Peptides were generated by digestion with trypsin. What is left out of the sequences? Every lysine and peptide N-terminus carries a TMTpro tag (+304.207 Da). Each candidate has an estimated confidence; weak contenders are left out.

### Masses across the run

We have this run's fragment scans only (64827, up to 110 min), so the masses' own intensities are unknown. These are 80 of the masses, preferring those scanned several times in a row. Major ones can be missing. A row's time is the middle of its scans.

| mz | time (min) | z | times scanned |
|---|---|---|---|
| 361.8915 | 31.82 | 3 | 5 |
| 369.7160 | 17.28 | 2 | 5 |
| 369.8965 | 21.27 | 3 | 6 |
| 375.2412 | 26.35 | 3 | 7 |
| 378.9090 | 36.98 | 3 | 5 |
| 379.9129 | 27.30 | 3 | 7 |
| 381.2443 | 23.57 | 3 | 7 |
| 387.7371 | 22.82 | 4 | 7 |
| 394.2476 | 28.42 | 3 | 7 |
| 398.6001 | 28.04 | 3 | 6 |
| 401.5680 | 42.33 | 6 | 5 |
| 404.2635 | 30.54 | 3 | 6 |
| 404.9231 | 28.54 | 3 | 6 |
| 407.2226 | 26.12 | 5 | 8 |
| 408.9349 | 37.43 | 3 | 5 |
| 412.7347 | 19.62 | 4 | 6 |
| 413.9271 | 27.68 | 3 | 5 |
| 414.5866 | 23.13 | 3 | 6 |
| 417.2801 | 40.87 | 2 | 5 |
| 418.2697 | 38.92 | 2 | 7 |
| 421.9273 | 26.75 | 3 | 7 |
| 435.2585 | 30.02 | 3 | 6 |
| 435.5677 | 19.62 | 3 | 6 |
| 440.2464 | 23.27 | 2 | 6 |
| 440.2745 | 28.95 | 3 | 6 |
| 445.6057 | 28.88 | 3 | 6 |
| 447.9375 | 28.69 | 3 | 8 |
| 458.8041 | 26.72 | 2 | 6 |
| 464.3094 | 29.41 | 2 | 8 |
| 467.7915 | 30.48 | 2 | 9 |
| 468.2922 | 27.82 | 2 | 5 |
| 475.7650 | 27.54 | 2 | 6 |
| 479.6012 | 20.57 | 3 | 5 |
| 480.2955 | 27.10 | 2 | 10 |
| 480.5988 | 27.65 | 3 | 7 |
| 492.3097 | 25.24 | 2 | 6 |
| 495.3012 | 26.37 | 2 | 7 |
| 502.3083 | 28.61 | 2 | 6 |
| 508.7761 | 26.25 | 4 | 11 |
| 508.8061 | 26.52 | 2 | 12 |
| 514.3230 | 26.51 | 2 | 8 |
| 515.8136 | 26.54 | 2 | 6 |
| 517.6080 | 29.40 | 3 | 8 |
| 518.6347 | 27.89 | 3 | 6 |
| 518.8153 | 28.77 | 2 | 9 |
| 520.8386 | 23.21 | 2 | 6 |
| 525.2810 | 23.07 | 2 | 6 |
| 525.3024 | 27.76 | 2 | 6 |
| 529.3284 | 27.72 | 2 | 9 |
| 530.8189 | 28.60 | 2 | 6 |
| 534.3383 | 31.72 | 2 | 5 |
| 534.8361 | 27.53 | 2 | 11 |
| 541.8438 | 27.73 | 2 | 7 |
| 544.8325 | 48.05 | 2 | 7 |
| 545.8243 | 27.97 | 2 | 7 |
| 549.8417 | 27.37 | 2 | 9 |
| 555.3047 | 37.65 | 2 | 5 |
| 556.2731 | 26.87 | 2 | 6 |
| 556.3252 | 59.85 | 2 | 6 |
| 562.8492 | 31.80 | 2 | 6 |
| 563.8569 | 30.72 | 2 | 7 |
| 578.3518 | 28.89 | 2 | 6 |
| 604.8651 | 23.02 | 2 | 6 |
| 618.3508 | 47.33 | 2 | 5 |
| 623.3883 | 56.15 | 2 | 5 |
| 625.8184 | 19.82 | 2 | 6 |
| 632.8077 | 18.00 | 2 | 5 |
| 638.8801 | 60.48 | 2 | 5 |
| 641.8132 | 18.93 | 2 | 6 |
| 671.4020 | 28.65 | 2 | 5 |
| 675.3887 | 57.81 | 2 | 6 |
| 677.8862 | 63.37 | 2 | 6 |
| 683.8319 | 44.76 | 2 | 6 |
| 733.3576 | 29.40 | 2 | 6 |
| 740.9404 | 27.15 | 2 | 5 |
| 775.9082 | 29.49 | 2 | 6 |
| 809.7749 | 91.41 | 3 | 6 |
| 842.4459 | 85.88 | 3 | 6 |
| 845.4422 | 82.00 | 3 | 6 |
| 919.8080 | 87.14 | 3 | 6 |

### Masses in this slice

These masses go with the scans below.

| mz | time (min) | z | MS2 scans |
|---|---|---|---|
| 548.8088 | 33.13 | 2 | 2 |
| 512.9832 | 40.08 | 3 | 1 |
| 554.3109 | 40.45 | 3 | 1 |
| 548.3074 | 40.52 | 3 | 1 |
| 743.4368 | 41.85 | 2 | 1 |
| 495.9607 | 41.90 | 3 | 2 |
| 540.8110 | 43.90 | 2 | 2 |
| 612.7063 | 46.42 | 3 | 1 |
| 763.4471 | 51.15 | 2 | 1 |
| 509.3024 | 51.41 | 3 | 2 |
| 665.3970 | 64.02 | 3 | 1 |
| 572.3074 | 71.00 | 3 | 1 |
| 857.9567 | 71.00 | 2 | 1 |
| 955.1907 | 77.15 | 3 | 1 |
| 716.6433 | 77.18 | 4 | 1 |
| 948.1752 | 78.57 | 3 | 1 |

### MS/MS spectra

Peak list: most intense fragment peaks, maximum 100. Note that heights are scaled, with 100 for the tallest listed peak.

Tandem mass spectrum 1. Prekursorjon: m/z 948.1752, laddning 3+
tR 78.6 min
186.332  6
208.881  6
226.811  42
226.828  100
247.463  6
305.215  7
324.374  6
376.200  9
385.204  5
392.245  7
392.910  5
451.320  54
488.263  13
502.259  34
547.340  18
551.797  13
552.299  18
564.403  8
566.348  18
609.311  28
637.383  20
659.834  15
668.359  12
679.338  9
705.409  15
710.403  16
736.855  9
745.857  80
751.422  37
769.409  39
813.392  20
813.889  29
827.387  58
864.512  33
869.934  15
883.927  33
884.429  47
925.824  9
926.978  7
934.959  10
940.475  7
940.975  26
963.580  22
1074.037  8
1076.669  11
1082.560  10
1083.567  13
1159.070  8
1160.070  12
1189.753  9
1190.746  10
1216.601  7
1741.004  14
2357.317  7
Peak assignments:
  305.22 cleaved tag
  451.32 y1
  502.26 b6++
  551.80 b7++
  566.35 y2
  609.31 b8++
  637.38 y3
  659.83 b9++
  668.36 b3
  679.34 b10-H2O++
  736.86 b11-H2O++
  745.86 b11++
  751.42 y4
  769.41 b4
  827.39 b12++
  864.51 y5
  883.93 b13++
  884.43 b13++ isotope
  940.48 b14++
  963.58 y6
  1076.67 y7
  1189.75 y8
  1190.75 y8 isotope
Possible identities: {"AEYTPHVDTGDYIIVLNADK": "confident"}

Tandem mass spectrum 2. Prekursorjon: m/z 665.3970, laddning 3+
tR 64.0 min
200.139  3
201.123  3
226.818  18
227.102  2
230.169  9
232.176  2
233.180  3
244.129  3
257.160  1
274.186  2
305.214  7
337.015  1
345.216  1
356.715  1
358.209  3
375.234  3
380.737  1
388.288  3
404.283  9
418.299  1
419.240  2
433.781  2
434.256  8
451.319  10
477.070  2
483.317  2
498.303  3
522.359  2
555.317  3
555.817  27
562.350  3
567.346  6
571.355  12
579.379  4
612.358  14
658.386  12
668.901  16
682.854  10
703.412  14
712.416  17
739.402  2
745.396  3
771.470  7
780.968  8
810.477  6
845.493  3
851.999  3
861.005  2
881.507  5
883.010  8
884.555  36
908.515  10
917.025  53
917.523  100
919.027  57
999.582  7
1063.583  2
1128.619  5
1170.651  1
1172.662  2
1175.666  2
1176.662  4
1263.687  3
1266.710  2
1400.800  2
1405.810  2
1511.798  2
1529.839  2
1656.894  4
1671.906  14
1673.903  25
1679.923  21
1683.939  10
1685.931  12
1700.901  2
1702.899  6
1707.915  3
Peak assignments:
  257.16 y2-NH3
  274.19 y2
  305.21 cleaved tag
  358.21 y3-NH3
  375.23 y3
  433.78 b2++
  434.26 b1
  498.30 b3++
  555.82 b4++
  571.36 y5
  612.36 b5++
  658.39 y6
  668.90 b6++
  703.41 b7-H2O++
  712.42 b7++
  771.47 y7
  780.97 y11++
  810.48 b9++
  852.00 b10-H2O++
  861.01 b10++
  884.56 y8
  999.58 y9
  1128.62 y10
  1405.81 b7-H2O
Possible identities: {"EKEDLLSPVTVR": "confident"}

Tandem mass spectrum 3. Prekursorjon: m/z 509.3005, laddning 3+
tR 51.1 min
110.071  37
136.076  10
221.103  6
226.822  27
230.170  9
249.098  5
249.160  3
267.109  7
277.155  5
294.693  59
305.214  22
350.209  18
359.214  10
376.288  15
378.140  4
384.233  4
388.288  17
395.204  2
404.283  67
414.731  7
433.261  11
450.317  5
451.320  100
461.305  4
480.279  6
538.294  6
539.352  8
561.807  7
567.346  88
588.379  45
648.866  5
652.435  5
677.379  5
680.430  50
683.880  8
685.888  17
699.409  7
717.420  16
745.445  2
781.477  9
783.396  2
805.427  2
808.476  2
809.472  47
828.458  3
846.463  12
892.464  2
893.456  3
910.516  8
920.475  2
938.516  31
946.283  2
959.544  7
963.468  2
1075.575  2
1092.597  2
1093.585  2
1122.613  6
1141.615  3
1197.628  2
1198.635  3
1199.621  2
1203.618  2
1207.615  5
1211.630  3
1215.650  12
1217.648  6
Peak assignments:
  110.07 H immonium
  136.08 Y immonium
  249.10 EH-H2O internal
  249.16 YL-CO internal
  267.11 EH internal
  277.16 YL internal
  294.69 y2++
  305.21 cleaved tag
  350.21 y3-H2O++
  359.21 y3++
  376.29 a1
  404.28 b1
  414.73 y4-H2O++
  451.32 y1
  480.28 y5++
  538.29 b6++
  539.35 a2
  561.81 y6++
  567.35 b2
  588.38 y2
  652.44 a3
  680.43 b3
  699.41 y3-H2O
  717.42 y3
  781.48 a4
  809.47 b4
  828.46 y4-H2O
  846.46 y4
  910.52 a5
  938.52 b5
  959.54 y5
  1075.58 b6
  1122.61 y6
Possible identities: {"VYLEEHK": "confident"}

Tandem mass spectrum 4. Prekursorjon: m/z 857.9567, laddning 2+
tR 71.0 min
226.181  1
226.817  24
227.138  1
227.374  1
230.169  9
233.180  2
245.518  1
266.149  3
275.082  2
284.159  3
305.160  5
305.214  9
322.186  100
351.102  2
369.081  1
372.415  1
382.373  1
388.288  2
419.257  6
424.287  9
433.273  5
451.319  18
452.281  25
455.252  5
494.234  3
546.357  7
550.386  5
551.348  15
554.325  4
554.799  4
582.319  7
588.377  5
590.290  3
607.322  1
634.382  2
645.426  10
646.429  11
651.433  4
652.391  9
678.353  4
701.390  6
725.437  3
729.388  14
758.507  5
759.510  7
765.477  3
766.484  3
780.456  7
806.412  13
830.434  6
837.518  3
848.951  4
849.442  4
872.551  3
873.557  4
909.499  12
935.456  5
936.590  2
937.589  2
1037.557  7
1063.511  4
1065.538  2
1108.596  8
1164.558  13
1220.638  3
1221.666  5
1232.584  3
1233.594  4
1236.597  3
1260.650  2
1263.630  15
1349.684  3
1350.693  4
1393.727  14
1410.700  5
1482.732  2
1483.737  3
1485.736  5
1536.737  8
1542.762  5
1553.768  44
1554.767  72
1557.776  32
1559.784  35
Peak assignments:
  305.16 y2-NH3
  305.21 cleaved tag
  322.19 y2
  424.29 a1
  452.28 b1
  494.23 y4
  551.35 b2
  590.29 y5-NH3
  607.32 y5
  634.38 b3-H2O
  652.39 b3
  678.35 y6
  780.46 b4
  806.41 y7
  848.95 precursor-H2O++
  849.44 precursor-NH3++
  909.50 b5
  935.46 y8
  1037.56 b6
  1063.51 y9
  1108.60 b7
  1164.56 y10
  1221.67 b8
  1263.63 y11
  1393.73 b10
Possible identities: {"FVTQEQALGDFR": "confident"}

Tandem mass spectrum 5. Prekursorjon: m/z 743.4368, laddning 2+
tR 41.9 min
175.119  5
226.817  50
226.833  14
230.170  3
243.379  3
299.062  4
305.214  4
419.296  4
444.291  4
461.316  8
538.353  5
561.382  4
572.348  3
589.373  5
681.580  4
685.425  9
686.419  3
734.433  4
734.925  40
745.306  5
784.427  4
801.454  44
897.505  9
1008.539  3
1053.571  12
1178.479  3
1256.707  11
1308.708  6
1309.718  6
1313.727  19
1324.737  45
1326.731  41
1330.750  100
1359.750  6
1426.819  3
Peak assignments:
  305.21 cleaved tag
  461.32 b1
  538.35 y2
  561.38 a2
  572.35 b2-NH3
  589.37 b2
  685.43 y3
  686.42 b3
  734.43 precursor-H2O++
  734.93 precursor-NH3++
  784.43 b4-NH3
  801.45 b4
  897.51 y5
  1008.54 y6-NH3
Possible identities: {"RQPDFSK": "confident"}

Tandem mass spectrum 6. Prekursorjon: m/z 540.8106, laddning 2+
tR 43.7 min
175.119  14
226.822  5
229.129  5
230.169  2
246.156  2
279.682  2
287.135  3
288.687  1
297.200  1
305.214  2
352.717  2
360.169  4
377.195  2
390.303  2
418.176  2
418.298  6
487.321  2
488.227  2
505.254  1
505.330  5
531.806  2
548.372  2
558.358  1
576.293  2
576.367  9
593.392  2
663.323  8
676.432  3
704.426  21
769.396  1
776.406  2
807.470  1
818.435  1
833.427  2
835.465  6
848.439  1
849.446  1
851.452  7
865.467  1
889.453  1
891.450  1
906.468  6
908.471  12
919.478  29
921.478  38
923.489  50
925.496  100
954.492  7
Peak assignments:
  175.12 y1
  229.13 y2-NH3
  246.16 y2
  287.14 SAQ internal
  305.21 cleaved tag
  360.17 y3-NH3
  377.20 y3
  390.30 a1
  418.18 SAQM internal
  418.30 b1
  487.32 b2-H2O
  488.23 y4-NH3
  505.25 y4
  505.33 b2
  531.81 precursor-H2O++
  548.37 a3
  558.36 b3-H2O
  576.29 y5
  576.37 b3
  663.32 y6
  676.43 a4
  704.43 b4
  807.47 a5
  818.44 b5-NH3
  835.47 b5
Possible identities: {"LSAQMAR": "confident"}

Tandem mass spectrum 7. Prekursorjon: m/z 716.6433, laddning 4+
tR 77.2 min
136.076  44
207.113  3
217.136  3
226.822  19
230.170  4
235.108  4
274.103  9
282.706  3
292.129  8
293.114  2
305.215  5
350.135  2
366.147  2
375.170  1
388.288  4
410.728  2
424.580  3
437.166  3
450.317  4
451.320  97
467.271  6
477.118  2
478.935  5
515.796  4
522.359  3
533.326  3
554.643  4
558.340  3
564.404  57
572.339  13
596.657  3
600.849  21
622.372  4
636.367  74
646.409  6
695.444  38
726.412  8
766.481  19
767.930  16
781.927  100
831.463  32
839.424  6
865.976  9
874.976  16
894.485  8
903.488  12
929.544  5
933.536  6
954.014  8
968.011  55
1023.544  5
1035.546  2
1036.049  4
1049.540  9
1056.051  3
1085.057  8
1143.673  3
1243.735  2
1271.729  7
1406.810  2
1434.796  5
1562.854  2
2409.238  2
Peak assignments:
  136.08 Y immonium
  207.11 AY-CO internal
  235.11 AY internal
  274.10 SGE internal
  282.71 y2++
  292.13 YQ internal
  293.11 EY internal
  305.22 cleaved tag
  350.14 GEY internal
  366.15 YAM internal
  410.73 b4++
  437.17 SGEY internal
  451.32 y1
  467.27 b5++
  515.80 b6++
  564.40 y2
  572.34 b7++
  600.85 b8++
  636.37 b9++
  695.44 y3
  766.48 y4
  781.93 b11++
  831.46 b12++
  865.98 b13-H2O++
  874.98 b13++
  894.49 b14-H2O++
  903.49 b14++
  929.54 y5
  933.54 b5
  968.01 b15++
  1049.54 b16++
  1085.06 b17++
  1143.67 b7
  1243.74 a9
  1271.73 b9
  1434.80 b10
  1562.85 b11
Possible identities: {"ERTELPIGAYQVSGEYAMIK": "confident"}

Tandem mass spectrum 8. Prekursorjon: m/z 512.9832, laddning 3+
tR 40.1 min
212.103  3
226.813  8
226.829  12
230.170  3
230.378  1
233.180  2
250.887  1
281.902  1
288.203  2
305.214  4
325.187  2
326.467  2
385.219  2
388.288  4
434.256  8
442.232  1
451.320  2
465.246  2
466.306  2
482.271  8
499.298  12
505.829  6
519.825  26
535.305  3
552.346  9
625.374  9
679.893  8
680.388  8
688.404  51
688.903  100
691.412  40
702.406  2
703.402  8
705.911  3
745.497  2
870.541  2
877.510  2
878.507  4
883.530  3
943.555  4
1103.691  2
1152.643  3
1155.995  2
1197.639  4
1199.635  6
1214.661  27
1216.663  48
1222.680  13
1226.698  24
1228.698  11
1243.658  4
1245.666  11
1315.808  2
Peak assignments:
  288.20 y2
  305.21 cleaved tag
  385.22 y3-NH3
  434.26 b1
  466.31 y5++
  482.27 y4-NH3
  499.30 y4
  519.83 b4++
  535.31 b2
  552.35 y7++
  625.37 b6++
  1103.69 y7
Possible identities: {"ETAKPNLR": "confident"}

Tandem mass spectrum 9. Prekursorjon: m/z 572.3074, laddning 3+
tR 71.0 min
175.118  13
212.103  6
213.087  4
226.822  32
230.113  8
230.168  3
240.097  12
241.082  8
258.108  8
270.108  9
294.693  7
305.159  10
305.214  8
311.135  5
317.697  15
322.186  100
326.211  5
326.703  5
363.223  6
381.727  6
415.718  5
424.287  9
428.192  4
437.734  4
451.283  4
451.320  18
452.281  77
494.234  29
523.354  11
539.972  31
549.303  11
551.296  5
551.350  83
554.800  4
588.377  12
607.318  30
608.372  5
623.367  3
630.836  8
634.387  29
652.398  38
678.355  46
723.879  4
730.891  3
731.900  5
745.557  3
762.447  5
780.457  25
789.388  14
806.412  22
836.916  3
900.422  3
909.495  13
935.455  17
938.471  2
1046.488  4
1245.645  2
Same neutral mass as scan 4, in a different charge state and at about the same time. Recurring here: scan 4's b4, b5, y2, y4, y5, y6, y7 and y8.
Peak assignments:
  175.12 y1
  212.10 TQ-H2O internal
  230.11 TQ internal
  240.10 QE-H2O internal
  258.11 QE internal
  305.16 y2-NH3
  305.21 cleaved tag
  322.19 y2
  424.29 a1
  452.28 b1
  494.23 y4
  523.35 a2
  551.35 b2
  607.32 y5
  634.39 b3-H2O
  652.40 b3
  678.36 y6
  762.45 b4-H2O
  780.46 b4
  789.39 y7-NH3
  806.41 y7
  909.50 b5
  935.46 y8
  1046.49 y9-NH3
Possible identities: {"FVTQEQALGDFR": "confident"}

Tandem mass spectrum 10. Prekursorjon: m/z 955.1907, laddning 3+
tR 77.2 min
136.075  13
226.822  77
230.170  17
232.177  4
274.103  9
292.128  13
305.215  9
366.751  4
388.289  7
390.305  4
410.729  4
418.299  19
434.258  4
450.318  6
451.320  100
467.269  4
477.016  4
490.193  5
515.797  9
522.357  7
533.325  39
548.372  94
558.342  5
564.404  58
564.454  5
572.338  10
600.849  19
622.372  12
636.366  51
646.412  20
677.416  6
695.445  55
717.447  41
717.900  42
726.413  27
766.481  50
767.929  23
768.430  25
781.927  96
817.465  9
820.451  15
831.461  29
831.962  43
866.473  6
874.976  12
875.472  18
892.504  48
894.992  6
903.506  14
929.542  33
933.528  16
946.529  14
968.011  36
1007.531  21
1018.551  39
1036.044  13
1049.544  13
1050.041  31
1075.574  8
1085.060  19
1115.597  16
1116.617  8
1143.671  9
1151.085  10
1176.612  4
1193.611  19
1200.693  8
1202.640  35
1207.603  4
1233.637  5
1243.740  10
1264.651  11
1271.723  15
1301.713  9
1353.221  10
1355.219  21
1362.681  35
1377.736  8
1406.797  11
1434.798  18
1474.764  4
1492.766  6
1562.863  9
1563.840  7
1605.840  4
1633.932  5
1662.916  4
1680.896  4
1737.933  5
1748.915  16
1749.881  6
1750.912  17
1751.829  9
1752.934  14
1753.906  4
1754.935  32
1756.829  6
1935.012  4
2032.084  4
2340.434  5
The same neutral mass as scan 7, at another charge and at about the same time. The peaks in common include scan 7's b15++, b16++, b17++, y1, y2, y3, y4 and y5.
Peak assignments:
  136.08 Y immonium
  274.10 SGE internal
  292.13 YQ internal
  305.22 cleaved tag
  410.73 b4++
  434.26 b1
  451.32 y1
  467.27 b5++
  515.80 b6++
  564.40 y2
  572.34 b7++
  600.85 b8++
  636.37 b9++
  695.45 y3
  717.90 b10++
  766.48 y4
  781.93 b11++
  820.45 b4
  831.46 b12++
  831.96 b12++ isotope
  866.47 b13-NH3++
  874.98 b13++
  875.47 b13++ isotope
  929.54 y5
  933.53 b5
  968.01 b15++
  1049.54 b16++
  1050.04 b16++ isotope
  1085.06 b17++
  1115.60 y7
  1143.67 b7
  1200.69 b8
  1202.64 y8
  1243.74 a9
  1271.72 b9
  1301.71 y9
  1406.80 a10
  1434.80 b10
  1562.86 b11
  1935.01 b15
Possible identities: {"ERTELPIGAYQVSGEYAMIK": "confident"}
Looks chimeric with: LDLAWDGTGEPK, 2+, precursor 955.52. Ions: b2 533.33, y2 548.37, b3 646.41, y3 677.42, b4 717.45, y6 892.50, y7 1007.53, b6 1018.55, b7 1075.57, y8 1193.61, b9 1233.64, y9 1264.65, b10 1362.68, y10 1377.74, y11 1492.77

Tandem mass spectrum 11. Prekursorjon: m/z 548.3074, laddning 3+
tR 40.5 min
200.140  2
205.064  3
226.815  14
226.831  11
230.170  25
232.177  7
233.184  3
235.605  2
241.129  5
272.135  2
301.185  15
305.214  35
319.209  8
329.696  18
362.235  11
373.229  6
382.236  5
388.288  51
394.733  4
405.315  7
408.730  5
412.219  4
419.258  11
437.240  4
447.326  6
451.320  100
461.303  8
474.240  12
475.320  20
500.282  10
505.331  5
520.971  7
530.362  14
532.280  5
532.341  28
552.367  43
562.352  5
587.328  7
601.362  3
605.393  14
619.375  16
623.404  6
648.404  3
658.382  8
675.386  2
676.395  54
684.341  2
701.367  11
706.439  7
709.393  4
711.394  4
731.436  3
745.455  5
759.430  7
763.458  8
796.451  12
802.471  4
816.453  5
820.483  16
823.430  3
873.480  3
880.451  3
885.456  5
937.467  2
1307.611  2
Peak assignments:
  205.06 GM(ox) internal
  305.21 cleaved tag
  362.24 b1
  373.23 y5-H2O++
  382.24 y5++
  447.33 a2
  451.32 y1
  475.32 b2
  532.34 b3
  552.37 y2
  601.36 b4-H2O
  605.39 y3-H2O
  619.38 b4
  623.40 y3
  648.40 a5
  658.38 b5-H2O
  676.40 b5
  706.44 y4
  745.46 y5-H2O
  759.43 b6-CH4SO
  763.46 y5
  802.47 y6-H2O
  816.45 b7-CH4SO
  820.48 y6
  823.43 b6
  873.48 b8-CH4SO
  880.45 b7
  937.47 b8
Possible identities: {"GIGSGM(ox)GGT(-h2o)ATK": "fairly confident"}

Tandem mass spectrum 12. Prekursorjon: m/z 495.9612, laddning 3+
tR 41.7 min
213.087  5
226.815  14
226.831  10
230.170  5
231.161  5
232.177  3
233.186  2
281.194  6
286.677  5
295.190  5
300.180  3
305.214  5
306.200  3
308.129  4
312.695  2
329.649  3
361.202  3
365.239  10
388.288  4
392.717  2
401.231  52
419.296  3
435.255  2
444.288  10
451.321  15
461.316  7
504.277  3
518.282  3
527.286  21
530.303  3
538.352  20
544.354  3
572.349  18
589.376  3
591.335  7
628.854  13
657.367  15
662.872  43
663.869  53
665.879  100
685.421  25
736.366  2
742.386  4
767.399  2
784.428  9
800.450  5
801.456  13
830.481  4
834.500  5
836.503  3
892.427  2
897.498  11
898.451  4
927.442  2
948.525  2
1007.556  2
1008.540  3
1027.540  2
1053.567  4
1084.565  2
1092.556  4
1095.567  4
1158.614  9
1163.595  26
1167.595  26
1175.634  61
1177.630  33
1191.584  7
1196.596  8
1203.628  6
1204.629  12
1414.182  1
Same neutral mass as scan 5, in a different charge state and at about the same time. Recurring here: scan 5's b1, b2, b4, y2, y3 and y5.
Peak assignments:
  231.16 b1++
  286.68 b2-NH3++
  295.19 b2++
  305.21 cleaved tag
  392.72 b4-NH3++
  401.23 b4++
  451.32 y1
  461.32 b1
  504.28 y6-H2O++
  518.28 b6++
  538.35 y2
  572.35 b2-NH3
  589.38 b2
  685.42 y3
  784.43 b4-NH3
  800.45 y4
  801.46 b4
  897.50 y5
  948.53 b5
  1007.56 y6-H2O
  1008.54 y6-NH3
Possible identities: {"RQPDFSK": "confident"}

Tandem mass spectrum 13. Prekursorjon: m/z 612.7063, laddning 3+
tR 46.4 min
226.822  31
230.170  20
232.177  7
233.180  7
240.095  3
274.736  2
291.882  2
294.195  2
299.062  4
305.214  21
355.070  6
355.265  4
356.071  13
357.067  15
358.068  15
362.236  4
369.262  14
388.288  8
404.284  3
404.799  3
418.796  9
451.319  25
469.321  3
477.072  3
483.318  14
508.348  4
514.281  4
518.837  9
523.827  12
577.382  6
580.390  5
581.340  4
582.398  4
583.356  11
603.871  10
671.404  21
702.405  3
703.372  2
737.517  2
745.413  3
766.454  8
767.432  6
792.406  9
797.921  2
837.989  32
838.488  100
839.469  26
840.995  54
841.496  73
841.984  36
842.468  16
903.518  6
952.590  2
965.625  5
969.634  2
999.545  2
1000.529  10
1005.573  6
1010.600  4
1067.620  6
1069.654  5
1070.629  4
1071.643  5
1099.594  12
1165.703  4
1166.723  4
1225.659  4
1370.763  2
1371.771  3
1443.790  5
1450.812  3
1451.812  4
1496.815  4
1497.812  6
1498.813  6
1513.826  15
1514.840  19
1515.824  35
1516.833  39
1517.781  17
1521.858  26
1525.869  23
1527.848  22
Peak assignments:
  305.21 cleaved tag
  369.26 b1++
  418.80 b2++
  451.32 y1
  483.32 b3++
  518.84 b4++
  583.36 b5++
  671.40 y3
  737.52 b1
  965.63 b3
  1000.53 y6
  1099.59 y7
  1165.70 b5
Possible identities: {"KVEAEGYK": "fairly confident"}

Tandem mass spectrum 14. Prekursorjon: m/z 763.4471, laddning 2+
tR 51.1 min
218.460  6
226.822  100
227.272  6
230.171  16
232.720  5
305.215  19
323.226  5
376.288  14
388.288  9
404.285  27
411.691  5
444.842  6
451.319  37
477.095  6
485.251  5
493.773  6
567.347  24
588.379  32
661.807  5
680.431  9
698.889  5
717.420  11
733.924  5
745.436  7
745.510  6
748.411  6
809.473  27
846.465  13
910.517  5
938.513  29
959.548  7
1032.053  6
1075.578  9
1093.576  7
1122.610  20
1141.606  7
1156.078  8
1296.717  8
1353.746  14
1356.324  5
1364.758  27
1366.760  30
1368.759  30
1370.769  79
The same neutral mass as scan 3, at another charge and at about the same time. Shared peaks include that scan's b5, b6, y1, y2, y3, y4, y5 and y6.
Peak assignments:
  305.22 cleaved tag
  376.29 a1
  404.29 b1
  451.32 y1
  567.35 b2
  588.38 y2
  680.43 b3
  717.42 y3
  809.47 b4
  846.47 y4
  910.52 a5
  938.51 b5
  959.55 y5
  1075.58 b6
  1122.61 y6
Possible identities: {"VYLEEHK": "confident"}

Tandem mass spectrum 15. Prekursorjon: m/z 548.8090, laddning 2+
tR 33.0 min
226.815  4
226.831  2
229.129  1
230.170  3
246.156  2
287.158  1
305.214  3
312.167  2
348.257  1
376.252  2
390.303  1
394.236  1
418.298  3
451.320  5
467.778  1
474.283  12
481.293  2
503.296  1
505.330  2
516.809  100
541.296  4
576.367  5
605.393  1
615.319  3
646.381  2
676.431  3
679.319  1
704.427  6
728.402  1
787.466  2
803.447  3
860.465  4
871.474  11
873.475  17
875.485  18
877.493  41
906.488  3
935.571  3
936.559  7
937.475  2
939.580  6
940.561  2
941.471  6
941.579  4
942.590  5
Compared with scan 6, this peptide measures about 16.00 Da heavier. The peaks in common include scan 6's b1, b2, b3, b4 and y2. Shifted by that mass: scan 6's y6 to 679.32.
Peak assignments:
  229.13 y2-NH3
  246.16 y2
  305.21 cleaved tag
  390.30 a1
  418.30 b1
  505.33 b2
  516.81 precursor-CH4SO++
  576.37 b3
  615.32 y6-CH4SO
  676.43 a4
  679.32 y6
  704.43 b4
  787.47 b5-CH4SO
Possible identities: {"LSAQM(ox)AR": "fairly confident"}

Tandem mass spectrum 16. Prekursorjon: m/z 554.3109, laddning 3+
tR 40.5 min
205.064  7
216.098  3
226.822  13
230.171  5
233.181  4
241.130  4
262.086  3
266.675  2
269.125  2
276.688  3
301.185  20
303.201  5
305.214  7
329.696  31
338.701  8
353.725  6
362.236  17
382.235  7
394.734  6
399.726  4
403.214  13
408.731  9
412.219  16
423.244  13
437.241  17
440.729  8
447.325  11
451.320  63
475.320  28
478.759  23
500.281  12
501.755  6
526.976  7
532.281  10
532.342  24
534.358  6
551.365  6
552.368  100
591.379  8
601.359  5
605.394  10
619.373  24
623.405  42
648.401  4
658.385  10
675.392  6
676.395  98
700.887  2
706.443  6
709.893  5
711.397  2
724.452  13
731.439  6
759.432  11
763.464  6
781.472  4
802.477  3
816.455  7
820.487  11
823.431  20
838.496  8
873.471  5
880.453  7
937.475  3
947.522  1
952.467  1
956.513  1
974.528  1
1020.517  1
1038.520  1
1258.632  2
Compared with scan 11, the neutral mass is about 18.01 Da heavier. Recurring here: scan 11's b4, b5, b6, b7, b8, y1, y2 and y3. Moved by the same mass: scan 11's y4 to 724.45, y5 to 781.47, y6 to 838.50.
Peak assignments:
  205.06 GM(ox) internal
  216.10 GGT internal
  262.09 GM(ox)G internal
  276.69 y2++
  303.20 y3-H2O++
  305.21 cleaved tag
  353.73 y4-H2O++
  362.24 b1
  382.24 y5-H2O++
  447.33 a2
  451.32 y1
  475.32 b2
  532.34 b3
  534.36 y2-H2O
  552.37 y2
  591.38 a4
  601.36 b4-H2O
  605.39 y3-H2O
  619.37 b4
  623.41 y3
  648.40 a5
  658.39 b5-H2O
  676.40 b5
  706.44 y4-H2O
  724.45 y4
  759.43 b6-CH4SO
  763.46 y5-H2O
  781.47 y5
  816.46 b7-CH4SO
  820.49 y6-H2O
  823.43 b6
  838.50 y6
  873.47 b8-CH4SO
  880.45 b7
  937.48 b8
  974.53 b9-CH4SO
  1020.52 b9-H2O
  1038.52 b9
Possible identities: {"GIGSGM(ox)GGTATK": "confident"}

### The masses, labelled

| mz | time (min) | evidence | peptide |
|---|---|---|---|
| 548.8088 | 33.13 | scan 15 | LSAQM(ox)AR |
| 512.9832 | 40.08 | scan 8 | ETAKPNLR |
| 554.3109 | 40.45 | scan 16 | GIGSGM(ox)GGTATK |
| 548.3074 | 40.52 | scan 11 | GIGSGM(ox)GGT(-h2o)ATK |
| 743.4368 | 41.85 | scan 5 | RQPDFSK |
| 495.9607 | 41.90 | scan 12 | RQPDFSK |
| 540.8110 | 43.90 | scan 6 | LSAQMAR |
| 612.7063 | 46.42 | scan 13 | KVEAEGYK |
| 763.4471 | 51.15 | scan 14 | VYLEEHK |
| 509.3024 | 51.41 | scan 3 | VYLEEHK |
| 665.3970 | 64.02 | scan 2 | EKEDLLSPVTVR |
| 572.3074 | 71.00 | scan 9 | FVTQEQALGDFR |
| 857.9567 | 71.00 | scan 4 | FVTQEQALGDFR |
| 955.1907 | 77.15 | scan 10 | ERTELPIGAYQVSGEYAMIK |
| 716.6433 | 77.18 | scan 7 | ERTELPIGAYQVSGEYAMIK |
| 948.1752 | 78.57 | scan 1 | AEYTPHVDTGDYIIVLNADK |